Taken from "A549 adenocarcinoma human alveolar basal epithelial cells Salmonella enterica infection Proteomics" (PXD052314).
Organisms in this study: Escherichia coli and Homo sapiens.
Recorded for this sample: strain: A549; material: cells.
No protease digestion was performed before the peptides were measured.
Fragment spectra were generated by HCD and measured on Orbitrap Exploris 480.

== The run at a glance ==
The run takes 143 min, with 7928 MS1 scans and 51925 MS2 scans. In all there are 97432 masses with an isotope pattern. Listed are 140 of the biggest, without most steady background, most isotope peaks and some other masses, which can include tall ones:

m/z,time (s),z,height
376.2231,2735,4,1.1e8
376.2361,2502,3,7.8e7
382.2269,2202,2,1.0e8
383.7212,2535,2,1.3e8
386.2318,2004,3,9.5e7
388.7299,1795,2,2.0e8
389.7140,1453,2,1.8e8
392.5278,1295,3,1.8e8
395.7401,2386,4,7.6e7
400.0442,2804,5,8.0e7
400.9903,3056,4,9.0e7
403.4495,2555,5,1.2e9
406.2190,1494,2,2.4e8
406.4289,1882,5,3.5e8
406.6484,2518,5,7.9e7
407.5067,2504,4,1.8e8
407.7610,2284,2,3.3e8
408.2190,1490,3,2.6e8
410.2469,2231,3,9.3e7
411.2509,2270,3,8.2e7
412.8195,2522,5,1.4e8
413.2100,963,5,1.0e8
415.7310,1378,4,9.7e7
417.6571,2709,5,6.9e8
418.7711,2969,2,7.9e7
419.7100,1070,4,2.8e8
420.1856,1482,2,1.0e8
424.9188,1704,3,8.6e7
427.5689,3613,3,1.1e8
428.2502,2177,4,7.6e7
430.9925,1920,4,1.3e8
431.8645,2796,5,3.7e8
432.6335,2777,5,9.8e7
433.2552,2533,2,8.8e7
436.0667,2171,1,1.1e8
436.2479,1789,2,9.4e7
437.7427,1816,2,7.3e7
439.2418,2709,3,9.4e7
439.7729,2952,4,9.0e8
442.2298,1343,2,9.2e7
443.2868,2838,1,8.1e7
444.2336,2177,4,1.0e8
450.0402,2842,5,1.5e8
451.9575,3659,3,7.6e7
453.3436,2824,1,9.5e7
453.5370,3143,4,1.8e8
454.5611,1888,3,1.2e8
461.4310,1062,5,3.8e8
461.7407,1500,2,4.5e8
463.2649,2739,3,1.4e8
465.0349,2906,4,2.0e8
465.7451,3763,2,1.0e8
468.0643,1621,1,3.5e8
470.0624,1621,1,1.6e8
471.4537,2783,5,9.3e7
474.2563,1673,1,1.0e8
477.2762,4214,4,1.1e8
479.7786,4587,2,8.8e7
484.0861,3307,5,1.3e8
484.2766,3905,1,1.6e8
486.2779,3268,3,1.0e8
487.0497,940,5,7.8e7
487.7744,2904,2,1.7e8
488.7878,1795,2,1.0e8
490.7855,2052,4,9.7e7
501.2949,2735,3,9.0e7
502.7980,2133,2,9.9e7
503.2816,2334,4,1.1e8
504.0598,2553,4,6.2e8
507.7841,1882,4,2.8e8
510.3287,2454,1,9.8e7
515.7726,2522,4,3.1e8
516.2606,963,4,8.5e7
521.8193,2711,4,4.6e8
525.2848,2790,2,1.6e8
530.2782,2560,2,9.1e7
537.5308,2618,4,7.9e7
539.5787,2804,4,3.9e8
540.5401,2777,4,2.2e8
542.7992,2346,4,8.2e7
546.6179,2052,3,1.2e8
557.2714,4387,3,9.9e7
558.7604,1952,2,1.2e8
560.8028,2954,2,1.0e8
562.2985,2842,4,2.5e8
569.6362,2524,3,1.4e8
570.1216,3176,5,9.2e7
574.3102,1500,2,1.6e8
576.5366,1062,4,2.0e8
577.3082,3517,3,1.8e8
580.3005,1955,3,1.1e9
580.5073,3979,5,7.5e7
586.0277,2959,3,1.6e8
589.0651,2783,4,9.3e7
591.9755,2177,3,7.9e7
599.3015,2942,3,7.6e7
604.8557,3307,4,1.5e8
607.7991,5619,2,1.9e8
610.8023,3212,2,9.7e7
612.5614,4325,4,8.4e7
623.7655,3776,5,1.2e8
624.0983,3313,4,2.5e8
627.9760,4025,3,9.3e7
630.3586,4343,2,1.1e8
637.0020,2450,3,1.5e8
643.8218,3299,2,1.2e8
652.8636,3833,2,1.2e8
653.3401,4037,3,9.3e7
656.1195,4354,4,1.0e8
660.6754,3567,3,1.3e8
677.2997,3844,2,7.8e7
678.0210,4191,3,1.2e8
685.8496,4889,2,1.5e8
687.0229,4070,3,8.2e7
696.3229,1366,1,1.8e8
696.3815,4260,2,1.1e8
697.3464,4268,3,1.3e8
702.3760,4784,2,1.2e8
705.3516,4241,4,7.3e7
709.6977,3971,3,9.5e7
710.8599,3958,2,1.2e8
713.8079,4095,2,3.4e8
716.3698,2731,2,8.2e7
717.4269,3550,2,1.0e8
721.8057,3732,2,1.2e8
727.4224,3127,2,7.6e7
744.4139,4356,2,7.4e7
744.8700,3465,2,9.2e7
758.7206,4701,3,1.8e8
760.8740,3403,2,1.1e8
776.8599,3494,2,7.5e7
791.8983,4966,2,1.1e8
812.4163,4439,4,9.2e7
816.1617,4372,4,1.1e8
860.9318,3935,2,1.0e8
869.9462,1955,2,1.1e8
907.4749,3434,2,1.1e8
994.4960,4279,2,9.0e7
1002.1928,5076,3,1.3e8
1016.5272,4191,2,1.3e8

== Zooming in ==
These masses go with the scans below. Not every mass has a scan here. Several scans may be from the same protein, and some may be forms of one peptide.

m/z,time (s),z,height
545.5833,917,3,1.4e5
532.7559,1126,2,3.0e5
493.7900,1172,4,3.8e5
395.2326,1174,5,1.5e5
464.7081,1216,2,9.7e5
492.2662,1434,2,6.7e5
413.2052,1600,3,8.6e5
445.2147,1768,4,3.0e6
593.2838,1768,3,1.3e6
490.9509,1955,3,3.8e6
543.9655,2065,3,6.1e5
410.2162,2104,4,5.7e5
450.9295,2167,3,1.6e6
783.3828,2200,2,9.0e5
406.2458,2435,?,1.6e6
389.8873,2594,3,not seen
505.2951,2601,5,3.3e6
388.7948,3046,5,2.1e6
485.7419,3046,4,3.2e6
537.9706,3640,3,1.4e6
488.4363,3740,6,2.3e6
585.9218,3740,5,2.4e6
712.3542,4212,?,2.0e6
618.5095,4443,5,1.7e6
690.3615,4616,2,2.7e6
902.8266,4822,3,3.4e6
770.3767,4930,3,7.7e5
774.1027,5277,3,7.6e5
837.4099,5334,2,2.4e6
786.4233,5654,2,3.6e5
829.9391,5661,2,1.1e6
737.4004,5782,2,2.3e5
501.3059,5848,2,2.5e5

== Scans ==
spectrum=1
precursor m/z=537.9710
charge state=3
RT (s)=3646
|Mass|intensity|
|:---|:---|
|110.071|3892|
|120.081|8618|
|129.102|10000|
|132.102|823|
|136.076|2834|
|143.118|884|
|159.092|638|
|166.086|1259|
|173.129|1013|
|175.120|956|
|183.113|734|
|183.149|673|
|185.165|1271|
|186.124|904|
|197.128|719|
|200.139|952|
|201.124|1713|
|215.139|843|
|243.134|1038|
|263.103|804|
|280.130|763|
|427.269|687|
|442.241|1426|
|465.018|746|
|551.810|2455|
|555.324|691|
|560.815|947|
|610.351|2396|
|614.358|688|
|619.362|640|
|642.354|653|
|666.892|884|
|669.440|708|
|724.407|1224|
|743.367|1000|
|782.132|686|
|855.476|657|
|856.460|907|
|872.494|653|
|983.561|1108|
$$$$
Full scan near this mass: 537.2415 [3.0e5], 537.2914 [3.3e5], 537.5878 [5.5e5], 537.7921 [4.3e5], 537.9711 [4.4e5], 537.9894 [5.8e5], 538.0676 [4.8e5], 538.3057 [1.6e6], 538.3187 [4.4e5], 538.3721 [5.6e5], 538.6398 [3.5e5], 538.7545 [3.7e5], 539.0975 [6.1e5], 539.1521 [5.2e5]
ID: RGLDISNVKHVINF
Assignment confidence: 0.99
Also possible: none
Source protein: ATP-dependent RNA helicase DDX3X (DDX3X, O00571)
Matched peaks: 166.086: y1, 280.130: y2, 442.241: b4, 555.324: b5, 642.354: b6, 855.476: b8, 983.561: b9, 560.815: b10²⁺, 610.351: b11²⁺, 666.892: b12²⁺, 263.103: y2-NH3, 551.810: b10-H2O²⁺, 614.358: a6, 173.129: int IS-CO, 183.113: int IS-H2O, 201.124: int IS, 110.071: H immonium, 120.081: F immonium

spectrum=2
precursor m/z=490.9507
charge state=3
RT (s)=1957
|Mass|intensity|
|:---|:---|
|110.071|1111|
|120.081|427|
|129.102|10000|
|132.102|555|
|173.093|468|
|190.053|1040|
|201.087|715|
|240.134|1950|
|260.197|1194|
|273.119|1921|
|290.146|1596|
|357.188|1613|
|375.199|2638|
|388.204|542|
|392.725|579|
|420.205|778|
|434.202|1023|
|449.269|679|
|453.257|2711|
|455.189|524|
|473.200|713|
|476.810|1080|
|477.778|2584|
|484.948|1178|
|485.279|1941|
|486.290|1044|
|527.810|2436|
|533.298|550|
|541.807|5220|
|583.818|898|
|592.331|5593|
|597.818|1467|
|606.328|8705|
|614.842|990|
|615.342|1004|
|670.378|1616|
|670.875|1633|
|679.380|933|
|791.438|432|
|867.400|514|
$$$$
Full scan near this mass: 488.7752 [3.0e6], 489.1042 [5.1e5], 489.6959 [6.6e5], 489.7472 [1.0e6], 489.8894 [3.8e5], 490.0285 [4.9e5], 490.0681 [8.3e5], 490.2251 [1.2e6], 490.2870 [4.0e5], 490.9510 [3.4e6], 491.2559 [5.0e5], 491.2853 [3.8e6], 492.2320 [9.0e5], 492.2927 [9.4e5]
ID: RRQLETLGQEKL
Assignment confidence: 0.99
Also possible: none
Source protein: Keratin, type II cytoskeletal 8 (KRT8, P05787) (or a close relative)
Matched peaks: 132.102: y1, 260.197: y2, 392.725: b6²⁺, 449.269: b7²⁺, 477.778: b8²⁺, 541.807: b9²⁺, 606.328: b10²⁺, 670.378: b11²⁺, 533.298: b9-NH3²⁺, 597.818: b10-NH3²⁺, 484.948: prec-H2O³⁺, 485.279: prec-NH3³⁺, 670.875: b11²⁺+i

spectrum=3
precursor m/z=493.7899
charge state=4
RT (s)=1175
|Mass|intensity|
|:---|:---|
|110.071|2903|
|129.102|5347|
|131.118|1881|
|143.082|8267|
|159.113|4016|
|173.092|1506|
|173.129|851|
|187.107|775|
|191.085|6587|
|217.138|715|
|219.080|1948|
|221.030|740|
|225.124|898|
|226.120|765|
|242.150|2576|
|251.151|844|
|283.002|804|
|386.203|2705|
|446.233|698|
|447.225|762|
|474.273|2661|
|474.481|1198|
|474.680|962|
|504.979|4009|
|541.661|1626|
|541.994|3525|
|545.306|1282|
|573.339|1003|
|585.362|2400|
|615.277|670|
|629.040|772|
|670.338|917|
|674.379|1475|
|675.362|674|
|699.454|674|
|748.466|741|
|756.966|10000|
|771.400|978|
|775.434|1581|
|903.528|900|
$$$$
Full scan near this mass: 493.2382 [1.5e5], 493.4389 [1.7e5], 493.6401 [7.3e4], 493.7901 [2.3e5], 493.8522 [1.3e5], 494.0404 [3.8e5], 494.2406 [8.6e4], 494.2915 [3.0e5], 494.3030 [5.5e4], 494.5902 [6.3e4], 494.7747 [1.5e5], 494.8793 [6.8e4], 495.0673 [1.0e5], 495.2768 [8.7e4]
ID: SMLQPQKKKKTTVALRD
Assignment confidence: 0.99
Also possible: none
Source protein: Ubiquitin carboxyl-terminal hydrolase 4 (USP4, Q13107)
Matched peaks: 474.273: y4, 573.339: y5, 674.379: y6, 775.434: y7, 903.528: y8, 756.966: y13²⁺, 504.979: y13³⁺, 585.362: y15³⁺, 629.040: y16³⁺, 219.080: b2, 386.203: y3-NH3, 191.085: a2, 226.120: int QP, 242.150: int LQ

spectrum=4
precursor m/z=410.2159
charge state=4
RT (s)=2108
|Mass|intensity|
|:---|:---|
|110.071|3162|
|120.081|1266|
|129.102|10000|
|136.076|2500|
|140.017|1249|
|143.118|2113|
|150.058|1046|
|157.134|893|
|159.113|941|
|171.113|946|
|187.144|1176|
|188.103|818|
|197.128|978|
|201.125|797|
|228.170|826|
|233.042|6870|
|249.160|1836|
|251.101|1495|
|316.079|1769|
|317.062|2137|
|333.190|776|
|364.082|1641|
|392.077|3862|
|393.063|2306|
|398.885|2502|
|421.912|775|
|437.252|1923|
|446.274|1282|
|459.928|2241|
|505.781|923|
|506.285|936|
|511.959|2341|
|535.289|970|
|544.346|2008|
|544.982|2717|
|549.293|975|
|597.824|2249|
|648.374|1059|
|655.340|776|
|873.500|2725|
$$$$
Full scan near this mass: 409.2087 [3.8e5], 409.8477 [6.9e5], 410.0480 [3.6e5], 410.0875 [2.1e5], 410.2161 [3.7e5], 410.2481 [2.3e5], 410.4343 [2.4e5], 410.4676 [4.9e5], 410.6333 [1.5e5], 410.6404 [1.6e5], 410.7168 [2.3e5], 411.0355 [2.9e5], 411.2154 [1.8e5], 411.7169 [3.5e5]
ID: NTIDPSHPMAKLSRA
Assignment confidence: 0.99
Also possible: none
Source protein: Alanine--tRNA ligase, cytoplasmic (AARS1, P49588)
Matched peaks: 333.190: y3, 446.274: y4, 873.500: y8, 437.252: y8²⁺, 505.781: y9²⁺, 549.293: y10²⁺, 597.824: y11²⁺, 398.885: y11³⁺, 655.340: y12²⁺, 188.103: a2, 110.071: H immonium, 506.285: y9²⁺+i

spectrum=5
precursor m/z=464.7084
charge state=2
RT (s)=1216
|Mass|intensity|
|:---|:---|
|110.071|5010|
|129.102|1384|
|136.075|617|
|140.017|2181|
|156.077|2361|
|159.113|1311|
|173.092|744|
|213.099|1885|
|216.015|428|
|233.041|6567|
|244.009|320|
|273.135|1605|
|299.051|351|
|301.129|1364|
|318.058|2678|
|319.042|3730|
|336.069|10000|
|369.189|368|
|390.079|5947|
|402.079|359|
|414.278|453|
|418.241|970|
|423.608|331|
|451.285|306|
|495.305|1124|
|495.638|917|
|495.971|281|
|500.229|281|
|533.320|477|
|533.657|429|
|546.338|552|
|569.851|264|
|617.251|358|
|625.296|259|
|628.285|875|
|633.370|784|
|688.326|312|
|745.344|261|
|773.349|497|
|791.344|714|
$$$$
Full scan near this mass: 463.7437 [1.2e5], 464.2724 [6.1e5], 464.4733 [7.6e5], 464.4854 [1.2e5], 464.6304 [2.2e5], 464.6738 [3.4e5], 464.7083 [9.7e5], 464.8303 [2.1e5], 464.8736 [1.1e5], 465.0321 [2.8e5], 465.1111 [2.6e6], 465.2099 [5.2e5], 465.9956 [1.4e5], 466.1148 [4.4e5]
ID: HYGAMGVGH
Assignment confidence: 0.99
Also possible: none
Source protein: Ubiquitin carboxyl-terminal hydrolase 4 (USP4, Q13107)
Matched peaks: 156.077: y1, 213.099: y2, 369.189: y4, 500.229: y5, 628.285: y7, 791.344: y8, 301.129: b2, 617.251: b6, 273.135: a2, 110.071: H immonium, 136.075: Y immonium

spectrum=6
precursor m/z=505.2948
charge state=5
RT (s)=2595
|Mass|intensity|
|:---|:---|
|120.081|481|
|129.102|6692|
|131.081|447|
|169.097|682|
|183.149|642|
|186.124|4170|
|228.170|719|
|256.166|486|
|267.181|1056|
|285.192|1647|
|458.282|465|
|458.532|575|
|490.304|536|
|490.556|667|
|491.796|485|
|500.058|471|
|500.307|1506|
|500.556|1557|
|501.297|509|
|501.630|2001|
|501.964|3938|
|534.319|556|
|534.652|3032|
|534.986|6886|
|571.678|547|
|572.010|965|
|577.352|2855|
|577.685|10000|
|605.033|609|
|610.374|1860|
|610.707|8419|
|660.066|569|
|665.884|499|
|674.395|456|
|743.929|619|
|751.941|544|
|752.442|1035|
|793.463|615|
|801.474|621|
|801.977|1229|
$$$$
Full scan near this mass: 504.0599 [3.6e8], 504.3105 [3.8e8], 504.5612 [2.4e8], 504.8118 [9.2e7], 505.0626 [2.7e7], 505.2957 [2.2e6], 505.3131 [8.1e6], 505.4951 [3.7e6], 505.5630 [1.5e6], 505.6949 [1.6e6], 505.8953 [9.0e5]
ID: no peptide assigned

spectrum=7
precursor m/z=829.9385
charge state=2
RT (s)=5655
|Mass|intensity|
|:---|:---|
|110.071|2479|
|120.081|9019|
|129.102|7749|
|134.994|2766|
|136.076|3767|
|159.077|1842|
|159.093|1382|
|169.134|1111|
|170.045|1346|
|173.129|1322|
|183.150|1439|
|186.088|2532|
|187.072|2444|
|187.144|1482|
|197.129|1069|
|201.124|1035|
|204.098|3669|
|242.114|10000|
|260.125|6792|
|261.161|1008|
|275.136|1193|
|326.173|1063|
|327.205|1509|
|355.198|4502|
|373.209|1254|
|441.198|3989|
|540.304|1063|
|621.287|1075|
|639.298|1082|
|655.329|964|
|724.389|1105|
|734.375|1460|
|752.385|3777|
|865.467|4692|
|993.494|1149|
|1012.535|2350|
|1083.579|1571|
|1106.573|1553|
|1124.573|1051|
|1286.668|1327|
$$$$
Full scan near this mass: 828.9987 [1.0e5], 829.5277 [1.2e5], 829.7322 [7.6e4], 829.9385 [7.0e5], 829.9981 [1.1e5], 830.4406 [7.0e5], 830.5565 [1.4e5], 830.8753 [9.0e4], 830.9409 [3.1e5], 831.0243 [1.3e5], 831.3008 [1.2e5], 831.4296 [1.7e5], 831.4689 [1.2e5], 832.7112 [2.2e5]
ID: SATIPLDDPTLLFANA
Assignment confidence: 0.90
Also possible: none
Source protein: Alanine--tRNA ligase, cytoplasmic (AARS1, P49588)
Matched peaks: 204.098: y2, 275.136: y3, 1286.668: y12, 159.077: b2, 260.125: b3, 373.209: b4, 186.088: y2-H2O, 187.072: y2-NH3, 242.114: b3-H2O, 355.198: b4-H2O, 993.494: b10-H2O, 1106.573: b11-H2O, 261.161: int LF, 326.173: int PLD, 441.198: int PLDD, 639.298: int PLDDPT, 120.081: F immonium

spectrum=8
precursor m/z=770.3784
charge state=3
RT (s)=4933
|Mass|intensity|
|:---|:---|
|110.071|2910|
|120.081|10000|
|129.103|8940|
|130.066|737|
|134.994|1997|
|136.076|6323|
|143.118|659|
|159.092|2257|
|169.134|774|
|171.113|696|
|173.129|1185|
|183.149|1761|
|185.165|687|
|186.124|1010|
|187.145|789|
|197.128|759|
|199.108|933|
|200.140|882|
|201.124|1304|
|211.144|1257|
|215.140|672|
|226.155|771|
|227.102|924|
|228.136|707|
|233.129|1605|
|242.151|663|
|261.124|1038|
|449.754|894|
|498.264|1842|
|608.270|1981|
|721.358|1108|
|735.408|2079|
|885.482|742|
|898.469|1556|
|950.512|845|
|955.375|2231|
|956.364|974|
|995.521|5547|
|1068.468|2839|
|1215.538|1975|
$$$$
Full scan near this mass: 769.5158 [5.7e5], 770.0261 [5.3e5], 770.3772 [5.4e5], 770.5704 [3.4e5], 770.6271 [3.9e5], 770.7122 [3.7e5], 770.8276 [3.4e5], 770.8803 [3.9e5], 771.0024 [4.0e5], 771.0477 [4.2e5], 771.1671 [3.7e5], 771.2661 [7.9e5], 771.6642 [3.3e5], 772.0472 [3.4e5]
ID: KMSNYDTDLFVPYFEAIQK
Assignment confidence: 0.90
Also possible: none
Source protein: Alanine--tRNA ligase, cytoplasmic (AARS1, P49588)
Matched peaks: 735.408: y6, 898.469: y7, 995.521: y8, 498.264: y8²⁺, 1068.468: b9, 1215.538: b10, 608.270: b10²⁺, 129.103: y1-H2O, 169.134: int VP-CO, 197.128: int VP, 233.129: int PY-CO, 242.151: int IQ, 261.124: int PY, 721.358: int PYFEAI, 120.081: F immonium, 136.076: Y immonium

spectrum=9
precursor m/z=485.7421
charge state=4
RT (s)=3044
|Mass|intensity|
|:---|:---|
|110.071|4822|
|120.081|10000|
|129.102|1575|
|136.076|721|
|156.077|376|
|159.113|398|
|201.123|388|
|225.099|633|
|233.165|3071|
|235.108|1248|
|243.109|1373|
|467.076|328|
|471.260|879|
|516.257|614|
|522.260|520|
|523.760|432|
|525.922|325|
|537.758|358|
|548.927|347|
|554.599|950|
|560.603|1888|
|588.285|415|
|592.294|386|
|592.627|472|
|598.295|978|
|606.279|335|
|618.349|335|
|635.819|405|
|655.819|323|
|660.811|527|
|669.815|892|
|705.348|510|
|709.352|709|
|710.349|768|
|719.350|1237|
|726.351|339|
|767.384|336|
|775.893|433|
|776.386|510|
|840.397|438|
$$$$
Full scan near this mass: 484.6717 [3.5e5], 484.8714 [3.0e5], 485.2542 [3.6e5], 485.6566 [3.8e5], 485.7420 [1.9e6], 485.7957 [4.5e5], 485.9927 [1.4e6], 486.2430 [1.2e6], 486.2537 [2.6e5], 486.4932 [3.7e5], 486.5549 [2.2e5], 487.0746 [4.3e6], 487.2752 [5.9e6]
ID: FIDFFKRNEHTYVHS
Assignment confidence: 0.99
Also possible: none
Source protein: Alanine--tRNA ligase, cytoplasmic (AARS1, P49588)
Matched peaks: 243.109: y2, 635.819: y10²⁺, 709.352: y11²⁺, 522.260: y12³⁺, 840.397: y13²⁺, 560.603: y13³⁺, 598.295: y14³⁺, 225.099: y2-H2O, 233.165: a2, 110.071: H immonium, 120.081: F immonium, 136.076: Y immonium

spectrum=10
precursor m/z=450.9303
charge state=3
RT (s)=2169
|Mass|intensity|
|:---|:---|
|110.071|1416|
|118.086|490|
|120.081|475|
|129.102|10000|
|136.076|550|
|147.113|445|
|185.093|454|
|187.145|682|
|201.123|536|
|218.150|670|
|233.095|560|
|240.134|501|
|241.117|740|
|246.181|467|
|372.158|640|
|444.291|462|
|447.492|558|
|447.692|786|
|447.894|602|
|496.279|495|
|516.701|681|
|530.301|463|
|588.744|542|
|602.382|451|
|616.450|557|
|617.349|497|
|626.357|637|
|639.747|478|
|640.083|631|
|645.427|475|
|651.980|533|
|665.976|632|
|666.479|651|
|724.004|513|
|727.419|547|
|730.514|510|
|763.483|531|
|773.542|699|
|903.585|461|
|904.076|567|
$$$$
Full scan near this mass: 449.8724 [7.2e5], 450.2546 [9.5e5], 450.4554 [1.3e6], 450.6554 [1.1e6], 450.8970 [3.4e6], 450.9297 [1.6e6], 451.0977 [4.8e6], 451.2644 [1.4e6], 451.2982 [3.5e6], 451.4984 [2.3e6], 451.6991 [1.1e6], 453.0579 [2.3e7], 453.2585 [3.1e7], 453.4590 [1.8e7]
ID: (ac)-SIRVTQKSYKV
Assignment confidence: 0.90
Also possible: none
Source protein: Keratin, type II cytoskeletal 8 (KRT8, P05787) (or a close relative)
Matched peaks: 118.086: y1, 246.181: y2, 496.279: y4, 727.419: b6, 617.349: b10²⁺, 136.076: Y immonium

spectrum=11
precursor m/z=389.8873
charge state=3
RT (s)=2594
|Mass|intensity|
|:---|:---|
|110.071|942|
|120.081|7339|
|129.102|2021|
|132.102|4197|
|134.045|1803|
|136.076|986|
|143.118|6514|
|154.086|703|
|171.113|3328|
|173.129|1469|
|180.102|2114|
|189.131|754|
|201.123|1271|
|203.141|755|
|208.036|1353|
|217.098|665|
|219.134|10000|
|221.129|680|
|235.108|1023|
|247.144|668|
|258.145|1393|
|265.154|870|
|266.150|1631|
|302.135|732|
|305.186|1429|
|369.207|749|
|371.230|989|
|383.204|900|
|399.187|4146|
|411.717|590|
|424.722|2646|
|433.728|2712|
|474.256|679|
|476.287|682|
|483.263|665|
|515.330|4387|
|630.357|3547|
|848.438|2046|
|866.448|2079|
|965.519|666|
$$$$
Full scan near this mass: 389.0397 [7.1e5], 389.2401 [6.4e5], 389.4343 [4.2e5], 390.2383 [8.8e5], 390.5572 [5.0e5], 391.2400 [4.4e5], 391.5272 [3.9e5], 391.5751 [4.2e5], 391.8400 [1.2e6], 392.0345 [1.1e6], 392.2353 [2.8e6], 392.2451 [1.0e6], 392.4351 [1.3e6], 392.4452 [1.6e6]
ID: ADHARTITVAL
Assignment confidence: 0.90
Also possible: none
Source protein: Alanine--tRNA ligase, cytoplasmic (AARS1, P49588)
Matched peaks: 132.102: y1, 203.141: y2, 383.204: b7²⁺, 866.448: b8, 433.728: b8²⁺, 965.519: b9, 483.263: b9²⁺, 848.438: b8-H2O, 424.722: b8-H2O²⁺, 474.256: b9-H2O²⁺, 110.071: H immonium

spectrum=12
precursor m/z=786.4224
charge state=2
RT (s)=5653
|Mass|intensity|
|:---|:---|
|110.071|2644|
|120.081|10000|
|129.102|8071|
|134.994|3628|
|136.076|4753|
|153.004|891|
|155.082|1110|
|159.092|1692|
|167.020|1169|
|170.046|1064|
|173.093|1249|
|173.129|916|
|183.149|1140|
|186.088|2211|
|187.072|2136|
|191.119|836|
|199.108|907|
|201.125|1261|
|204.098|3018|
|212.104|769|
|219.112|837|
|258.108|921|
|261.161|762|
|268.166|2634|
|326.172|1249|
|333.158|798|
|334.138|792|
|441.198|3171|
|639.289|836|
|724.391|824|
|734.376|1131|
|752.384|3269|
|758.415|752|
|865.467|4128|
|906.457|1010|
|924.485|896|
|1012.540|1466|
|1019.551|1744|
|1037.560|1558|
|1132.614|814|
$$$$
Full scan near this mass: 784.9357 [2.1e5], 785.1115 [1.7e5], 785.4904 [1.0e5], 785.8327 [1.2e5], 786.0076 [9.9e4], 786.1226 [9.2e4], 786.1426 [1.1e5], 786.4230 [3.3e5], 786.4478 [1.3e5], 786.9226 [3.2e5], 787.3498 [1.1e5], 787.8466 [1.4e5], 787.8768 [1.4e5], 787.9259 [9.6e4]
ID: ATIPLDDPTLLFANA
Assignment confidence: 0.90
Also possible: none
Source protein: Alanine--tRNA ligase, cytoplasmic (AARS1, P49588)
Matched peaks: 204.098: y2, 173.093: b2, 924.485: b9, 1037.560: b10, 186.088: y2-H2O, 187.072: y2-NH3, 258.108: y3-NH3, 155.082: b2-H2O, 268.166: b3-H2O, 906.457: b9-H2O, 1019.551: b10-H2O, 1132.614: b11-H2O, 326.172: int PLD, 333.158: int FAN, 441.198: int PLDD, 120.081: F immonium

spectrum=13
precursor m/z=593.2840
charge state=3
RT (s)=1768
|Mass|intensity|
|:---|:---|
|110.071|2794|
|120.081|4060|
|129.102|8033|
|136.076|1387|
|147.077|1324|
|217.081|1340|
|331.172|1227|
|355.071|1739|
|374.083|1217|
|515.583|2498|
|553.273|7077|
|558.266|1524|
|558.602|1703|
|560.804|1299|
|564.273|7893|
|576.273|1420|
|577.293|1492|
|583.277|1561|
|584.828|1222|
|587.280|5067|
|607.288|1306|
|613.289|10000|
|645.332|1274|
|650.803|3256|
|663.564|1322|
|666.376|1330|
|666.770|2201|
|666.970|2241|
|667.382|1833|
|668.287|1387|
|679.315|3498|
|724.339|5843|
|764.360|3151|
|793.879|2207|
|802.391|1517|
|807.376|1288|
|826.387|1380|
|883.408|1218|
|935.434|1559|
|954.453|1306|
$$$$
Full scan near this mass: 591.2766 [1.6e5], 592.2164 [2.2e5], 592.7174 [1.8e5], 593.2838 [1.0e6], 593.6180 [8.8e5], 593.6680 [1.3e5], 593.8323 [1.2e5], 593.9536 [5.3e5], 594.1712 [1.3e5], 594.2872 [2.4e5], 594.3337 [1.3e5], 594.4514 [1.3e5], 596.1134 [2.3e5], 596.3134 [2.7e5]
ID: SSRFSGGFGARDYRQS
Assignment confidence: 0.99
Also possible: none
Source protein: ATP-dependent RNA helicase DDX3X (DDX3X, O00571)
Matched peaks: 553.273: y4, 607.288: y11²⁺, 650.803: y12²⁺, 724.339: y13²⁺, 802.391: y14²⁺, 564.273: y15³⁺, 331.172: b3, 679.315: b7, 826.387: b8, 883.408: b9, 954.453: b10, 613.289: b12²⁺, 217.081: y2-NH3, 807.376: y6-NH3, 935.434: y8-NH3, 793.879: y14-NH3²⁺, 764.360: b14-NH3²⁺, 147.077: a2, 587.280: prec-H2O³⁺, 120.081: F immonium, 136.076: Y immonium

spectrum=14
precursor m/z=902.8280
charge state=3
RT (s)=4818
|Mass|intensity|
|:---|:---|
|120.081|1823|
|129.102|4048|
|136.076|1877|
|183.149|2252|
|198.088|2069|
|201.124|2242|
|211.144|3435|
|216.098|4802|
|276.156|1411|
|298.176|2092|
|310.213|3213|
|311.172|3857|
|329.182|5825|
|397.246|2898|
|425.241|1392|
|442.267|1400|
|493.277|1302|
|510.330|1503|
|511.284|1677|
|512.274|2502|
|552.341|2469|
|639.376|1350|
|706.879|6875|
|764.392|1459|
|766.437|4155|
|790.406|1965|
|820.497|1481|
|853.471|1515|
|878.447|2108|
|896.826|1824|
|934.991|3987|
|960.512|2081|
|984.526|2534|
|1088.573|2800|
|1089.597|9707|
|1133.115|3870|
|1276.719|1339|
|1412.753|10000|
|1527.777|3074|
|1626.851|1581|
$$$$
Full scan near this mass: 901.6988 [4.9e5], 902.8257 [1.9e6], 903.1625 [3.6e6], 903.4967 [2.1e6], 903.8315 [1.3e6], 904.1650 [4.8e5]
ID: QSLLSPLVLEVDPNIQAVRTQEKE
Assignment confidence: 0.99
Also possible: none
Source protein: Keratin, type II cytoskeletal 8 (KRT8, P05787) (or a close relative)
Matched peaks: 276.156: y2, 790.406: y6, 960.512: y8, 1088.573: y9, 1412.753: y12, 706.879: y12²⁺, 1527.777: y13, 764.392: y13²⁺, 1626.851: y14, 878.447: y15²⁺, 934.991: y16²⁺, 984.526: y17²⁺, 1089.597: y19²⁺, 1133.115: y20²⁺, 216.098: b2, 329.182: b3, 442.267: b4, 198.088: b2-H2O, 311.172: b3-H2O, 425.241: b4-NH3, 511.284: b5-H2O, 512.274: b5-NH3, 820.497: b8-H2O, 1276.719: b12-H2O, 896.826: prec-H2O³⁺, 183.149: int PL-CO, 201.124: int SL, 211.144: int PL, 298.176: int LSP, 310.213: int PLV, 397.246: int SPLV, 552.341: int PLVLE

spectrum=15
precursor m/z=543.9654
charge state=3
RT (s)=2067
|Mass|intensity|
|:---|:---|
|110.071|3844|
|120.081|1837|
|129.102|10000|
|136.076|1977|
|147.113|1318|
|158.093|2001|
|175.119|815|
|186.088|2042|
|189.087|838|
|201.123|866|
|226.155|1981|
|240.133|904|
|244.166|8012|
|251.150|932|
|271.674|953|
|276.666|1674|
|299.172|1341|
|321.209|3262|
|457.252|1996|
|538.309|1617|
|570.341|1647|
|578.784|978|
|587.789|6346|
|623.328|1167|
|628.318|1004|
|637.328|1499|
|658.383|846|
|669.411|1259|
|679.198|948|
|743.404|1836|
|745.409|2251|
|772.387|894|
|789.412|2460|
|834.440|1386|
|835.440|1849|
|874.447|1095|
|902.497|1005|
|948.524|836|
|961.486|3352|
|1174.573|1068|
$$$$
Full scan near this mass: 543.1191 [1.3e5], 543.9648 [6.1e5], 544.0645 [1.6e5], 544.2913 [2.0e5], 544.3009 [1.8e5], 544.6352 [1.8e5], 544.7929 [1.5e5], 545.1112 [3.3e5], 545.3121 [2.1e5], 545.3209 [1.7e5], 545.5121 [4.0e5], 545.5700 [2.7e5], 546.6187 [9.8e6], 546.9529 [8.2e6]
ID: RDGKLVSESSDVLPK
Assignment confidence: 0.99
Also possible: none
Source protein: Keratin, type II cytoskeletal 8 (KRT8, P05787) (or a close relative)
Matched peaks: 147.113: y1, 244.166: y2, 658.383: y6, 745.409: y7, 874.447: y8, 961.486: y9, 457.252: b4, 570.341: b5, 669.411: b6, 1174.573: b11, 587.789: b11²⁺, 637.328: b12²⁺, 129.102: y1-H2O, 226.155: y2-H2O, 276.666: b5-H2O²⁺, 578.784: b11-H2O²⁺, 628.318: b12-H2O²⁺

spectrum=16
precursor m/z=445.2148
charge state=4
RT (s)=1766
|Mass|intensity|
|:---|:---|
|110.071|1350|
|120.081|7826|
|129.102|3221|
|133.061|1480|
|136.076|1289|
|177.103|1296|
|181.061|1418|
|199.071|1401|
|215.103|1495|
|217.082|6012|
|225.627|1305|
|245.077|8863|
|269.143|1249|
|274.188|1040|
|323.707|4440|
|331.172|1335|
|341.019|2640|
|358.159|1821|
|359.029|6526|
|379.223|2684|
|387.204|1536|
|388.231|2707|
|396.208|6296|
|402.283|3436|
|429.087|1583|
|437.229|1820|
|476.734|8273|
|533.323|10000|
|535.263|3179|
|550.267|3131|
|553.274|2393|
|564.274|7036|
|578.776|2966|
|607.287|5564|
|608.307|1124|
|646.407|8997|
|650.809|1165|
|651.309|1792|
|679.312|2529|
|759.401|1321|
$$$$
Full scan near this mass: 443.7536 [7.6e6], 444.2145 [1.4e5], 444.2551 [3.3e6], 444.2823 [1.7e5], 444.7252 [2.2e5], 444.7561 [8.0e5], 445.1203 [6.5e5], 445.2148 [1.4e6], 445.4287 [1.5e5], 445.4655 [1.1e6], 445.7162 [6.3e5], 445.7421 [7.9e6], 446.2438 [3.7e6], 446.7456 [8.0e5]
Same neutral mass as scan 13, in a different charge state and at about the same time. The peaks in common include scan 13's b3, b7, y4, y11²⁺, y12²⁺ and y15³⁺.
ID: SSRFSGGFGARDYRQS
Assignment confidence: 0.99
Also possible: none
Source protein: ATP-dependent RNA helicase DDX3X (DDX3X, O00571)
Matched peaks: 553.274: y4, 476.734: y8²⁺, 550.267: y9²⁺, 578.776: y10²⁺, 607.287: y11²⁺, 650.809: y12²⁺, 535.263: y14³⁺, 564.274: y15³⁺, 331.172: b3, 679.312: b7, 217.082: y2-NH3, 120.081: F immonium, 136.076: Y immonium, 651.309: y12²⁺+i

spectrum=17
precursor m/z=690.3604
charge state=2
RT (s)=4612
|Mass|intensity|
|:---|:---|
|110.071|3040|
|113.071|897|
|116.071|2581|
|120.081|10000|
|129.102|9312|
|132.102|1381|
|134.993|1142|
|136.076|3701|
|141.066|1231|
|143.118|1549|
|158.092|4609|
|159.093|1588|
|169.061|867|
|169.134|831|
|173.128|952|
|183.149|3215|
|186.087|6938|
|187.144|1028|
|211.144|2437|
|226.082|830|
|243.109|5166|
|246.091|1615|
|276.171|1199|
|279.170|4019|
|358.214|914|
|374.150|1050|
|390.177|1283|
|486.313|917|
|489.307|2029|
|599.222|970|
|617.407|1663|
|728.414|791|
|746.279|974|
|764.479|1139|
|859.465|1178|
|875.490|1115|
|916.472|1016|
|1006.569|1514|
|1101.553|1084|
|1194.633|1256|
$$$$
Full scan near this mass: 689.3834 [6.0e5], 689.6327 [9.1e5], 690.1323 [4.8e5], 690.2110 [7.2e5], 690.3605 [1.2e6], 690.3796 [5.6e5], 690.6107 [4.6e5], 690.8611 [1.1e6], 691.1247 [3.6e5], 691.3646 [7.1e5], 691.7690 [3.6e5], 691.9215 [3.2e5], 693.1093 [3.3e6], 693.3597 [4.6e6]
ID: NAGMNQFKPIFL
Assignment confidence: 0.99
Also possible: none
Source protein: Alanine--tRNA ligase, cytoplasmic (AARS1, P49588) (or a close relative)
Matched peaks: 132.102: y1, 279.170: y2, 489.307: y4, 617.407: y5, 1006.569: y8, 1194.633: y10, 186.087: b2, 243.109: b3, 374.150: b4, 1101.553: b10, 169.061: b2-NH3, 226.082: b3-NH3, 599.222: b6-NH3, 158.092: a2, 183.149: int PI-CO, 211.144: int PI, 246.091: int MN, 276.171: int FK, 358.214: int PIF, 390.177: int NQF, 120.081: F immonium

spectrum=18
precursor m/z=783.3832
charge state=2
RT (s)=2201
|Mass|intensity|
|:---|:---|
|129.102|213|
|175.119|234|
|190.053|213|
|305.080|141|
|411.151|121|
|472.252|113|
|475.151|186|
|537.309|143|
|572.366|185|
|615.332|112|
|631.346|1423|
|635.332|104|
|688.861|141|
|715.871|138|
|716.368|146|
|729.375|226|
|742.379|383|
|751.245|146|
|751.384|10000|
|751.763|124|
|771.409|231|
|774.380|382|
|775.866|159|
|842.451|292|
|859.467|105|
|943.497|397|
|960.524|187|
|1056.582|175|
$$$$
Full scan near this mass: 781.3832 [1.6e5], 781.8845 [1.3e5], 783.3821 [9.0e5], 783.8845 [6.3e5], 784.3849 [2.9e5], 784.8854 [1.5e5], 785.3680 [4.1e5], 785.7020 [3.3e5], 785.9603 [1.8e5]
ID: (ac)-M(ox)DSTLTASEIRQR
Assignment confidence: 0.99
Also possible: none
Source protein: Alanine--tRNA ligase, cytoplasmic (AARS1, P49588)
Matched peaks: 175.119: y1, 572.366: y4, 859.467: y7, 960.524: y8, 537.309: y9²⁺, 631.346: y11²⁺, 688.861: y12²⁺, 190.053: b1, 305.080: b2, 771.409: y6-NH3, 842.451: y7-NH3, 943.497: y8-NH3, 472.252: y8-NH3²⁺, 1056.582: y9-NH3, 475.151: b4-H2O, 751.384: prec-CH4SO²⁺, 774.380: prec-H2O²⁺

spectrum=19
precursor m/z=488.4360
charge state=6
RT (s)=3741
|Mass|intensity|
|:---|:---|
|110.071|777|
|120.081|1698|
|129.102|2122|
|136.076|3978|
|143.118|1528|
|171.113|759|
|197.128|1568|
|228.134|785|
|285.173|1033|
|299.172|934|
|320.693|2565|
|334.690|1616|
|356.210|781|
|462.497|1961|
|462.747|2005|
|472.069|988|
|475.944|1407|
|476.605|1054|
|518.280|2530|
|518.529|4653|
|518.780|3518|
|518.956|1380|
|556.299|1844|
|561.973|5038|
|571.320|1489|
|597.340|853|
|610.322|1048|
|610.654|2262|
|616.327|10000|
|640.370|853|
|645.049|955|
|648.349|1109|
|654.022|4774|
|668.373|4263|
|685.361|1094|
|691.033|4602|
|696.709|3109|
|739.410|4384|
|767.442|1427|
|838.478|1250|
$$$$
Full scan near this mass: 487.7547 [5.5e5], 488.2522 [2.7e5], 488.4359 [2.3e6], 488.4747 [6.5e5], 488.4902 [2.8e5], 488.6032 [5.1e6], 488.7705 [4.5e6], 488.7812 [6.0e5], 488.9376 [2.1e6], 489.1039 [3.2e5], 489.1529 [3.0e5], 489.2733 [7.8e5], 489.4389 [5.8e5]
ID: APTRELAVQIYEEARKFSYRSRVR
Assignment confidence: 0.90
Also possible: none
Source protein: ATP-dependent RNA helicase DDX3X (DDX3X, O00571) (or a close relative)
Matched peaks: 475.944: y11³⁺, 518.956: y12³⁺, 561.973: y13³⁺, 616.327: y14³⁺, 654.022: y15³⁺, 696.709: y16³⁺, 668.373: b6, 334.690: b6²⁺, 739.410: b7, 838.478: b8, 143.118: int AV-CO, 171.113: int AV, 228.134: int VQ, 299.172: int AVQ, 597.340: int PTREL, 120.081: F immonium, 136.076: Y immonium

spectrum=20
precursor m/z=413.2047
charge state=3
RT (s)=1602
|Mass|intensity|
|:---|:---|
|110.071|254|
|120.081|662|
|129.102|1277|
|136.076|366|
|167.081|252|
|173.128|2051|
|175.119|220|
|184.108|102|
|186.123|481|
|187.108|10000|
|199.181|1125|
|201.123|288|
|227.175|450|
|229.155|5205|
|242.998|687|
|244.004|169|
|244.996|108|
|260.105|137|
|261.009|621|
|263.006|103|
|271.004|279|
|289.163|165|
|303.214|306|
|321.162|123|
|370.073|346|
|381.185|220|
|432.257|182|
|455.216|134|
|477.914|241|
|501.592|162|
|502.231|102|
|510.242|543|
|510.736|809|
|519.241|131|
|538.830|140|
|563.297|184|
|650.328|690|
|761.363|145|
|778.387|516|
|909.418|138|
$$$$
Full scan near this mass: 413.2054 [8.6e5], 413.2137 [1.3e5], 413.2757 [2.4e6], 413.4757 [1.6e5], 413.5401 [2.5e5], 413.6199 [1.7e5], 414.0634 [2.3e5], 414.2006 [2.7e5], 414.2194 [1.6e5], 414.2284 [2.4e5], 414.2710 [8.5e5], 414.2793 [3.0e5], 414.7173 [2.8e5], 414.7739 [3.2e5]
ID: SLQMQSMEKR
Assignment confidence: 0.99
Also possible: none
Source protein: Ankyrin repeat domain-containing protein 54 (ANKRD54, Q6NXT1)
Matched peaks: 175.119: y1, 303.214: y2, 432.257: y3, 563.297: y4, 650.328: y5, 778.387: y6, 455.216: y7²⁺, 519.241: y8²⁺, 201.123: b2, 761.363: y6-NH3, 381.185: y6-NH3²⁺, 510.242: y8-H2O²⁺, 510.736: y8-NH3²⁺, 173.128: a2

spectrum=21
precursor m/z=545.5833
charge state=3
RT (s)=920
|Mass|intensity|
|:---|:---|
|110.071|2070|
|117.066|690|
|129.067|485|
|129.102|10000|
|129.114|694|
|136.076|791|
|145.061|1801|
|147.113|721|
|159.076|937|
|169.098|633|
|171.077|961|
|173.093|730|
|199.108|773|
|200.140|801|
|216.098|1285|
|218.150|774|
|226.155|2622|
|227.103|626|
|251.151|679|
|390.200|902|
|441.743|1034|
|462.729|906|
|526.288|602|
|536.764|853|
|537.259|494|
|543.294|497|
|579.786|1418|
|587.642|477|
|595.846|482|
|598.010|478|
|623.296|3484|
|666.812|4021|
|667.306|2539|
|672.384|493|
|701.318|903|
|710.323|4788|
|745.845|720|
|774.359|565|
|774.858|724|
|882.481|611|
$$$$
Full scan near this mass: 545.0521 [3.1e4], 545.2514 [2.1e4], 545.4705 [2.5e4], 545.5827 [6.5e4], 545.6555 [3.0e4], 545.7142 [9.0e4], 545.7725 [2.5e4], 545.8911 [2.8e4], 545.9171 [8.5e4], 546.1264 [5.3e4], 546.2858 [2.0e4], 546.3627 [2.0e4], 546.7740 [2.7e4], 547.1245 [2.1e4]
ID: SGASSSSFSSSRASSSR
Assignment confidence: 0.90
Also possible: none
Source protein: ATP-dependent RNA helicase DDX3X (DDX3X, O00571)
Matched peaks: 462.729: y9²⁺, 579.786: y11²⁺, 623.296: y12²⁺, 666.812: y13²⁺, 710.323: y14²⁺, 745.845: y15²⁺, 774.359: y16²⁺, 145.061: b2, 216.098: b3, 701.318: y14-H2O²⁺, 117.066: a2, 129.114: R immonium, 774.858: y16²⁺+i

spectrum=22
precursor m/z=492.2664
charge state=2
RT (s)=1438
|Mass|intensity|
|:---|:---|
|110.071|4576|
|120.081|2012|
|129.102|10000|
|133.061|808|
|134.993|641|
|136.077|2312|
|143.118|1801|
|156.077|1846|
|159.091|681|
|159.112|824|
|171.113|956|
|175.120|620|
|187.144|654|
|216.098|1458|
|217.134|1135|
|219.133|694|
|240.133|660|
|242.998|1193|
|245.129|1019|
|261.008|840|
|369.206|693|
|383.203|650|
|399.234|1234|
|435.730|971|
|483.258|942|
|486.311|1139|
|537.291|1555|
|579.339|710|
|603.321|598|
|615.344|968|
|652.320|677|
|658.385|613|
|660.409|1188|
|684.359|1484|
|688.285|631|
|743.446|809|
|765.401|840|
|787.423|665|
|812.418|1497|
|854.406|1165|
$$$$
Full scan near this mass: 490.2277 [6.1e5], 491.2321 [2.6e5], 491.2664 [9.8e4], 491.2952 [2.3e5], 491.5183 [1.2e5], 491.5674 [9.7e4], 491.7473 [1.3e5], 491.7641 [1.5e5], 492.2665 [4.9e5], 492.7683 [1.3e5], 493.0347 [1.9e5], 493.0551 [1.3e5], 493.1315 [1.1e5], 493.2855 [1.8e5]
ID: ADHARTITV
Assignment confidence: 0.80
Also possible: another sequence or form (0.20)
Source protein: Alanine--tRNA ligase, cytoplasmic (AARS1, P49588), if the peptide is right
Matched peaks: 219.133: y2, 660.409: y6, 399.234: y7²⁺, 652.320: b6, 765.401: b7, 383.203: b7²⁺, 483.258: prec-H2O²⁺, 110.071: H immonium

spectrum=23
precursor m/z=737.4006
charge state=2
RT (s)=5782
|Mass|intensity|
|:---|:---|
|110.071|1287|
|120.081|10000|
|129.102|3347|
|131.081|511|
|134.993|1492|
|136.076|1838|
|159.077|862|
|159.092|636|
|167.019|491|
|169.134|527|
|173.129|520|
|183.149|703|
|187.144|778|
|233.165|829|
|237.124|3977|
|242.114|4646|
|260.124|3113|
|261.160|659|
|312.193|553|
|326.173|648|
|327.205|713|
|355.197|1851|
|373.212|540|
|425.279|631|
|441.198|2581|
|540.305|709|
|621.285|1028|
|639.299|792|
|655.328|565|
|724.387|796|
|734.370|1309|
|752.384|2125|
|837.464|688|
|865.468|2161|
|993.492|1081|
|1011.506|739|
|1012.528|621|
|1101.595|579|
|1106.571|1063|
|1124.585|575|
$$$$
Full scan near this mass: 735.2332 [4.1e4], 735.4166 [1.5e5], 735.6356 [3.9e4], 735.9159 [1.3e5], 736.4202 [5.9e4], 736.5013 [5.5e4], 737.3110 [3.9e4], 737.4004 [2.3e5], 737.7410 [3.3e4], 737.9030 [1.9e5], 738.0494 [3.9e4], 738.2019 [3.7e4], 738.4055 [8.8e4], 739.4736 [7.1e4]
Relative to scan 7, the neutral mass is about 185.08 Da lighter. Recurring here: scan 7's b2, b3 and b4.
ID: SATIPLDDPTLLFA
Assignment confidence: 0.90
Also possible: none
Source protein: Alanine--tRNA ligase, cytoplasmic (AARS1, P49588)
Matched peaks: 237.124: y2, 159.077: b2, 260.124: b3, 373.212: b4, 1011.506: b10, 1124.585: b11, 242.114: b3-H2O, 355.197: b4-H2O, 993.492: b10-H2O, 1106.571: b11-H2O, 131.081: a2, 233.165: int LF-CO, 261.160: int LF, 312.193: int TIP, 326.173: int PLD, 425.279: int TIPL, 441.198: int PLDD, 639.299: int PLDDPT, 120.081: F immonium

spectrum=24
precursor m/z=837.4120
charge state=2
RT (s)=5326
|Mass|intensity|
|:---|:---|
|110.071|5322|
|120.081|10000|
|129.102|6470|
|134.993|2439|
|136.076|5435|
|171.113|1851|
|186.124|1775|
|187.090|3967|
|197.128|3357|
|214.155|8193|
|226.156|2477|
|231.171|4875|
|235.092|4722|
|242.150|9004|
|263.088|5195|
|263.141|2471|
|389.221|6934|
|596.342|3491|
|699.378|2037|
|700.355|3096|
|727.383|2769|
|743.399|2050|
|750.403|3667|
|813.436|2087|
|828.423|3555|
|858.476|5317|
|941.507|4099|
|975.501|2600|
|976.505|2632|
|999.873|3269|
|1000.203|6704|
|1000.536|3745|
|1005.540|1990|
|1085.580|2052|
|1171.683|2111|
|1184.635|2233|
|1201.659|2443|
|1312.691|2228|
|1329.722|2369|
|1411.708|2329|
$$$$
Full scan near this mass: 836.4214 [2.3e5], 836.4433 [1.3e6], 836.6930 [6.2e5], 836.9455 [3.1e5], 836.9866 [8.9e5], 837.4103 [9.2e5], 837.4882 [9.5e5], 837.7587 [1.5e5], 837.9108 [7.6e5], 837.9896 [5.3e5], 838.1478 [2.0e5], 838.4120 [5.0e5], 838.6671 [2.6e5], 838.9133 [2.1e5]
ID: MMFSATFPKEIQML
Assignment confidence: 0.90
Also possible: none
Source protein: ATP-dependent RNA helicase DDX3X (DDX3X, O00571) (or a close relative)
Matched peaks: 263.141: y2, 858.476: y7, 1005.540: y8, 1411.708: y12, 263.088: b2, 743.399: y6-H2O, 235.092: a2, 596.342: int PKEIQ, 727.383: int PKEIQM, 120.081: F immonium

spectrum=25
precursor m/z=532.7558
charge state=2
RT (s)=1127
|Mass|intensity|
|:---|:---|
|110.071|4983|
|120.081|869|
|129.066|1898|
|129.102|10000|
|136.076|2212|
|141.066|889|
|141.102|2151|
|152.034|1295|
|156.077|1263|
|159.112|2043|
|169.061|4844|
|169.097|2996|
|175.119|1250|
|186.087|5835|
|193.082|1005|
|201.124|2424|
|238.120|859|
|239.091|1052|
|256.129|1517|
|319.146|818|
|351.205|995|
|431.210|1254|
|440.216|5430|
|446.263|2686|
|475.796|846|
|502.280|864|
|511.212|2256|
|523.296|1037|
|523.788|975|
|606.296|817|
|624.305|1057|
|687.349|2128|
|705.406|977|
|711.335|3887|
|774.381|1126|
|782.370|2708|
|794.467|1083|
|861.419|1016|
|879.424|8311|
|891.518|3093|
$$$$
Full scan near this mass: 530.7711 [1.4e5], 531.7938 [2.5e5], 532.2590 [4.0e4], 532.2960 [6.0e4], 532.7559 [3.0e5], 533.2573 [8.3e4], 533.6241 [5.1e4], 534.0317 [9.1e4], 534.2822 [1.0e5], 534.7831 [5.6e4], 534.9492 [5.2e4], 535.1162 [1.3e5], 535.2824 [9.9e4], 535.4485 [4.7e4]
ID: GQPASISCKSS
Assignment confidence: 0.99
Also possible: none
Source protein: Immunoglobulin kappa variable 2D-29 (IGKV2D-29, A0A075B6S2) (or a close relative)
Matched peaks: 193.082: y2, 624.305: y6, 711.335: y7, 782.370: y8, 879.424: y9, 440.216: y9²⁺, 186.087: b2, 606.296: y6-H2O, 861.419: y9-H2O, 431.210: y9-H2O²⁺, 169.061: b2-NH3, 141.102: int PA-CO, 169.097: int PA, 201.124: int SI, 238.120: int PAS-H2O, 256.129: int PAS, 319.146: int SCK

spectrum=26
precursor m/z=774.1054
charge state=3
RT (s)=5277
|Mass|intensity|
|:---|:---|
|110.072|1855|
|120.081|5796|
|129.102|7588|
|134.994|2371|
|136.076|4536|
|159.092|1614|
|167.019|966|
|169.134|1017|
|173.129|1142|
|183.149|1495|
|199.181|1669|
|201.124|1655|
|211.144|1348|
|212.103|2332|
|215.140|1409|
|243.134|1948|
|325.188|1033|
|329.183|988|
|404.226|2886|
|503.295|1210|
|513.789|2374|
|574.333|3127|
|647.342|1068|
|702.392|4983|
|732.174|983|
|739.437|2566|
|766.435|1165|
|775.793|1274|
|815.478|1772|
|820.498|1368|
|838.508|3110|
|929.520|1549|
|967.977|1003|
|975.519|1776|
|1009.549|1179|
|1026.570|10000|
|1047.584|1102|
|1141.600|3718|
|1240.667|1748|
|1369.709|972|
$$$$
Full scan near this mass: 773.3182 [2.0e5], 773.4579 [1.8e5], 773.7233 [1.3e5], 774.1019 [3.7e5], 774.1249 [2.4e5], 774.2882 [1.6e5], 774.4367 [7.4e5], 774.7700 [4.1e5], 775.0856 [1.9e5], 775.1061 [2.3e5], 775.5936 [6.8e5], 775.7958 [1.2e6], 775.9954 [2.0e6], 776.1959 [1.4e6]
Compared with scan 14, the neutral mass is about 386.17 Da lighter. The peaks in common include scan 14's b3. Shifted by that mass, divided by the ion's charge: that scan's y8 to 574.333 (y5 here), y9 to 702.392 (y6 here), y12 to 1026.570 (y9 here), y12²⁺ to 513.789 (y9²⁺ here), y13 to 1141.600 (y10 here).
ID: QSLLSPLVLEVDPNIQAVRTQ
Assignment confidence: 0.90
Also possible: none
Source protein: Keratin, type II cytoskeletal 8 (KRT8, P05787) (or a close relative)
Matched peaks: 404.226: y3, 503.295: y4, 574.333: y5, 702.392: y6, 815.478: y7, 929.520: y8, 1026.570: y9, 513.789: y9²⁺, 1141.600: y10, 1240.667: y11, 1369.709: y12, 329.183: b3, 739.437: b7, 838.508: b8, 1009.549: y9-NH3, 820.498: b8-H2O, 173.129: int SL-CO, 183.149: int PL-CO, 201.124: int SL, 211.144: int PL, 212.103: int PN, 215.140: int LE-CO, 243.134: int LE, 325.188: int PNI

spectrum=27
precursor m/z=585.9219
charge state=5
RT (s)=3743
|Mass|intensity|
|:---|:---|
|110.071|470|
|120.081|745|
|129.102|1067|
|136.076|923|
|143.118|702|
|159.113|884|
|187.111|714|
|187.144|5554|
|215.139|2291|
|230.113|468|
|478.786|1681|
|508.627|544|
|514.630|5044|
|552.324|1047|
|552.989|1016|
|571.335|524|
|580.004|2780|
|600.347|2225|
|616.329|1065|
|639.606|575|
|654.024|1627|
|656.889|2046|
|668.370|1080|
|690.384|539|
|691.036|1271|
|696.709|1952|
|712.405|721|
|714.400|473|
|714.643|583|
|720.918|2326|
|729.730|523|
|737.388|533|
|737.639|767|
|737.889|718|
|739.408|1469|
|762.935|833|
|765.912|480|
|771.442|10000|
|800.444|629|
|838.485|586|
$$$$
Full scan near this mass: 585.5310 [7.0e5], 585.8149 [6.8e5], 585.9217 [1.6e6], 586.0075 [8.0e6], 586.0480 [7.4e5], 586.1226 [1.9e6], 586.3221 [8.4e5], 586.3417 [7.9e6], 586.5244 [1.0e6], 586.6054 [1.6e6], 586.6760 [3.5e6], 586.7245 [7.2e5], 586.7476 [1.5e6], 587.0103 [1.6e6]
The same neutral mass as scan 19, in a different charge state and at about the same time. Recurring here: scan 19's b6, b7, b8, y14³⁺, y15³⁺ and y16³⁺.
ID: APTRELAVQIYEEARKFSYRSRVR
Assignment confidence: 0.60
Also possible: another sequence or form (0.40)
Source protein: ATP-dependent RNA helicase DDX3X (DDX3X, O00571) (or a close relative), if the peptide is right
Matched peaks: 616.329: y14³⁺, 654.024: y15³⁺, 696.709: y16³⁺, 729.730: y17³⁺, 668.370: b6, 739.408: b7, 838.485: b8, 120.081: F immonium, 136.076: Y immonium

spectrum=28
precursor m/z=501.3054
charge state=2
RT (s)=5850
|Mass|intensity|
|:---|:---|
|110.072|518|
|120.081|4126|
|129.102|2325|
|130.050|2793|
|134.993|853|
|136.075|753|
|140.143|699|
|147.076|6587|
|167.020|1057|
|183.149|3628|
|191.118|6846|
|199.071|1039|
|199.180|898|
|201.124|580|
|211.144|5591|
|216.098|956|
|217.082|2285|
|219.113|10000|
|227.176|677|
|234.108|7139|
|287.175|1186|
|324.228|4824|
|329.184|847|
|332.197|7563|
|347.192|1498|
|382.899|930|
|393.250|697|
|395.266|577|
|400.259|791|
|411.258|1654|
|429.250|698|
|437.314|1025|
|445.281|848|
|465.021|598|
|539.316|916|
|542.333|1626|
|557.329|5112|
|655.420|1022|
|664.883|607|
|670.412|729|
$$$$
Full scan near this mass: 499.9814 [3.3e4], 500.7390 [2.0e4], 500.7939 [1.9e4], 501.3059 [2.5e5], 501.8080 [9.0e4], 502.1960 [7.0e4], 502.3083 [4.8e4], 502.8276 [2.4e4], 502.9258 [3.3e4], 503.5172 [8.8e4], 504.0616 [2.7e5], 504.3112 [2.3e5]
ID: AFLLPILSQ
Assignment confidence: 0.99
Also possible: none
Source protein: ATP-dependent RNA helicase DDX3X (DDX3X, O00571) (or a close relative)
Matched peaks: 147.076: y1, 234.108: y2, 347.192: y3, 557.329: y5, 670.412: y6, 219.113: b2, 332.197: b3, 445.281: b4, 542.333: b5, 655.420: b6, 130.050: y1-NH3, 216.098: y2-H2O, 217.082: y2-NH3, 329.184: y3-H2O, 539.316: y5-H2O, 191.118: a2, 183.149: int LP-CO, 199.180: int LL-CO, 201.124: int LS, 211.144: int LP, 227.176: int LL, 324.228: int LLP, 411.258: int PILS, 437.314: int LLPI, 120.081: F immonium

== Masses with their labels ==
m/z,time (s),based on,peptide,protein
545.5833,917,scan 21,SGASSSSFSSSRASSSR,DDX3X
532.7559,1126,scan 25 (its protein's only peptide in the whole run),GQPASISCKSS,IGKV2D-29 (or a close relative) (rests on one peptide)
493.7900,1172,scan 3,SMLQPQKKKKTTVALRD,USP4
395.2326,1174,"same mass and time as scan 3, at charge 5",SMLQPQKKKKTTVALRD,USP4
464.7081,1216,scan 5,HYGAMGVGH,USP4
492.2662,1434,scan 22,ADHARTITV (uncertain),"AARS1, if the peptide is right"
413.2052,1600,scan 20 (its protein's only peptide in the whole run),SLQMQSMEKR,ANKRD54 (rests on one peptide)
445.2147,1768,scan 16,SSRFSGGFGARDYRQS,DDX3X
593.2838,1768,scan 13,SSRFSGGFGARDYRQS,DDX3X
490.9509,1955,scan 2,RRQLETLGQEKL,KRT8 (or a close relative)
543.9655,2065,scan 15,RDGKLVSESSDVLPK,KRT8 (or a close relative)
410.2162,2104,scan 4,NTIDPSHPMAKLSRA,AARS1
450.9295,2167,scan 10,(ac)-SIRVTQKSYKV,KRT8 (or a close relative)
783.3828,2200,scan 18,(ac)-M(ox)DSTLTASEIRQR,AARS1
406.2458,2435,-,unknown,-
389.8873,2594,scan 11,ADHARTITVAL,AARS1
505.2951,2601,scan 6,unknown,-
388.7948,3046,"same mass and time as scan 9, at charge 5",FIDFFKRNEHTYVHS,AARS1
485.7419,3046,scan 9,FIDFFKRNEHTYVHS,AARS1
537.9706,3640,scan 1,RGLDISNVKHVINF,DDX3X
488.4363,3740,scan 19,APTRELAVQIYEEARKFSYRSRVR,DDX3X (or a close relative)
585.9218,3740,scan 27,APTRELAVQIYEEARKFSYRSRVR (uncertain),"DDX3X (or a close relative), if the peptide is right"
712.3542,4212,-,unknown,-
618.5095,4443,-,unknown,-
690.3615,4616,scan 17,NAGMNQFKPIFL,AARS1 (or a close relative)
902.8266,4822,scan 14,QSLLSPLVLEVDPNIQAVRTQEKE,KRT8 (or a close relative)
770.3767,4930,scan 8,KMSNYDTDLFVPYFEAIQK,AARS1
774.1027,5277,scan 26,QSLLSPLVLEVDPNIQAVRTQ,KRT8 (or a close relative)
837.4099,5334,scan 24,MMFSATFPKEIQML,DDX3X (or a close relative)
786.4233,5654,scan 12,ATIPLDDPTLLFANA,AARS1
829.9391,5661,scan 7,SATIPLDDPTLLFANA,AARS1
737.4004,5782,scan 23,SATIPLDDPTLLFA,AARS1
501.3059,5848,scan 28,AFLLPILSQ,DDX3X (or a close relative)

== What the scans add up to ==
- Scans 1, 13, 16, 19, 21, 24 and 28: 6 peptides of ATP-dependent RNA helicase DDX3X (DDX3X, O00571). These scans cover residues 233-241, 273-296, 379-392, 503-516 and 590-622 of its 662 residues. 3 of the peptides could also come from a close relative. Scan 27 may belong here too.
- Scans 2, 10, 14, 15 and 26: 5 peptides of Keratin, type II cytoskeletal 8 (KRT8, P05787). These scans cover residues 2-12, 70-93, 148-159 and 469-483 of its 483 residues.
- Scans 3 and 5: 2 peptides of Ubiquitin carboxyl-terminal hydrolase 4 (USP4, Q13107). These scans cover residues 764-780 and 873-881 of its 963 residues.
- Scans 4, 7, 8, 9, 11, 12, 17, 18 and 23: 9 peptides of Alanine--tRNA ligase, cytoplasmic (AARS1, P49588). These scans cover residues 1-69, 254-272 and 299-309 of its 968 residues. 1 of the peptides could also come from a close relative. Scan 22 may belong here too.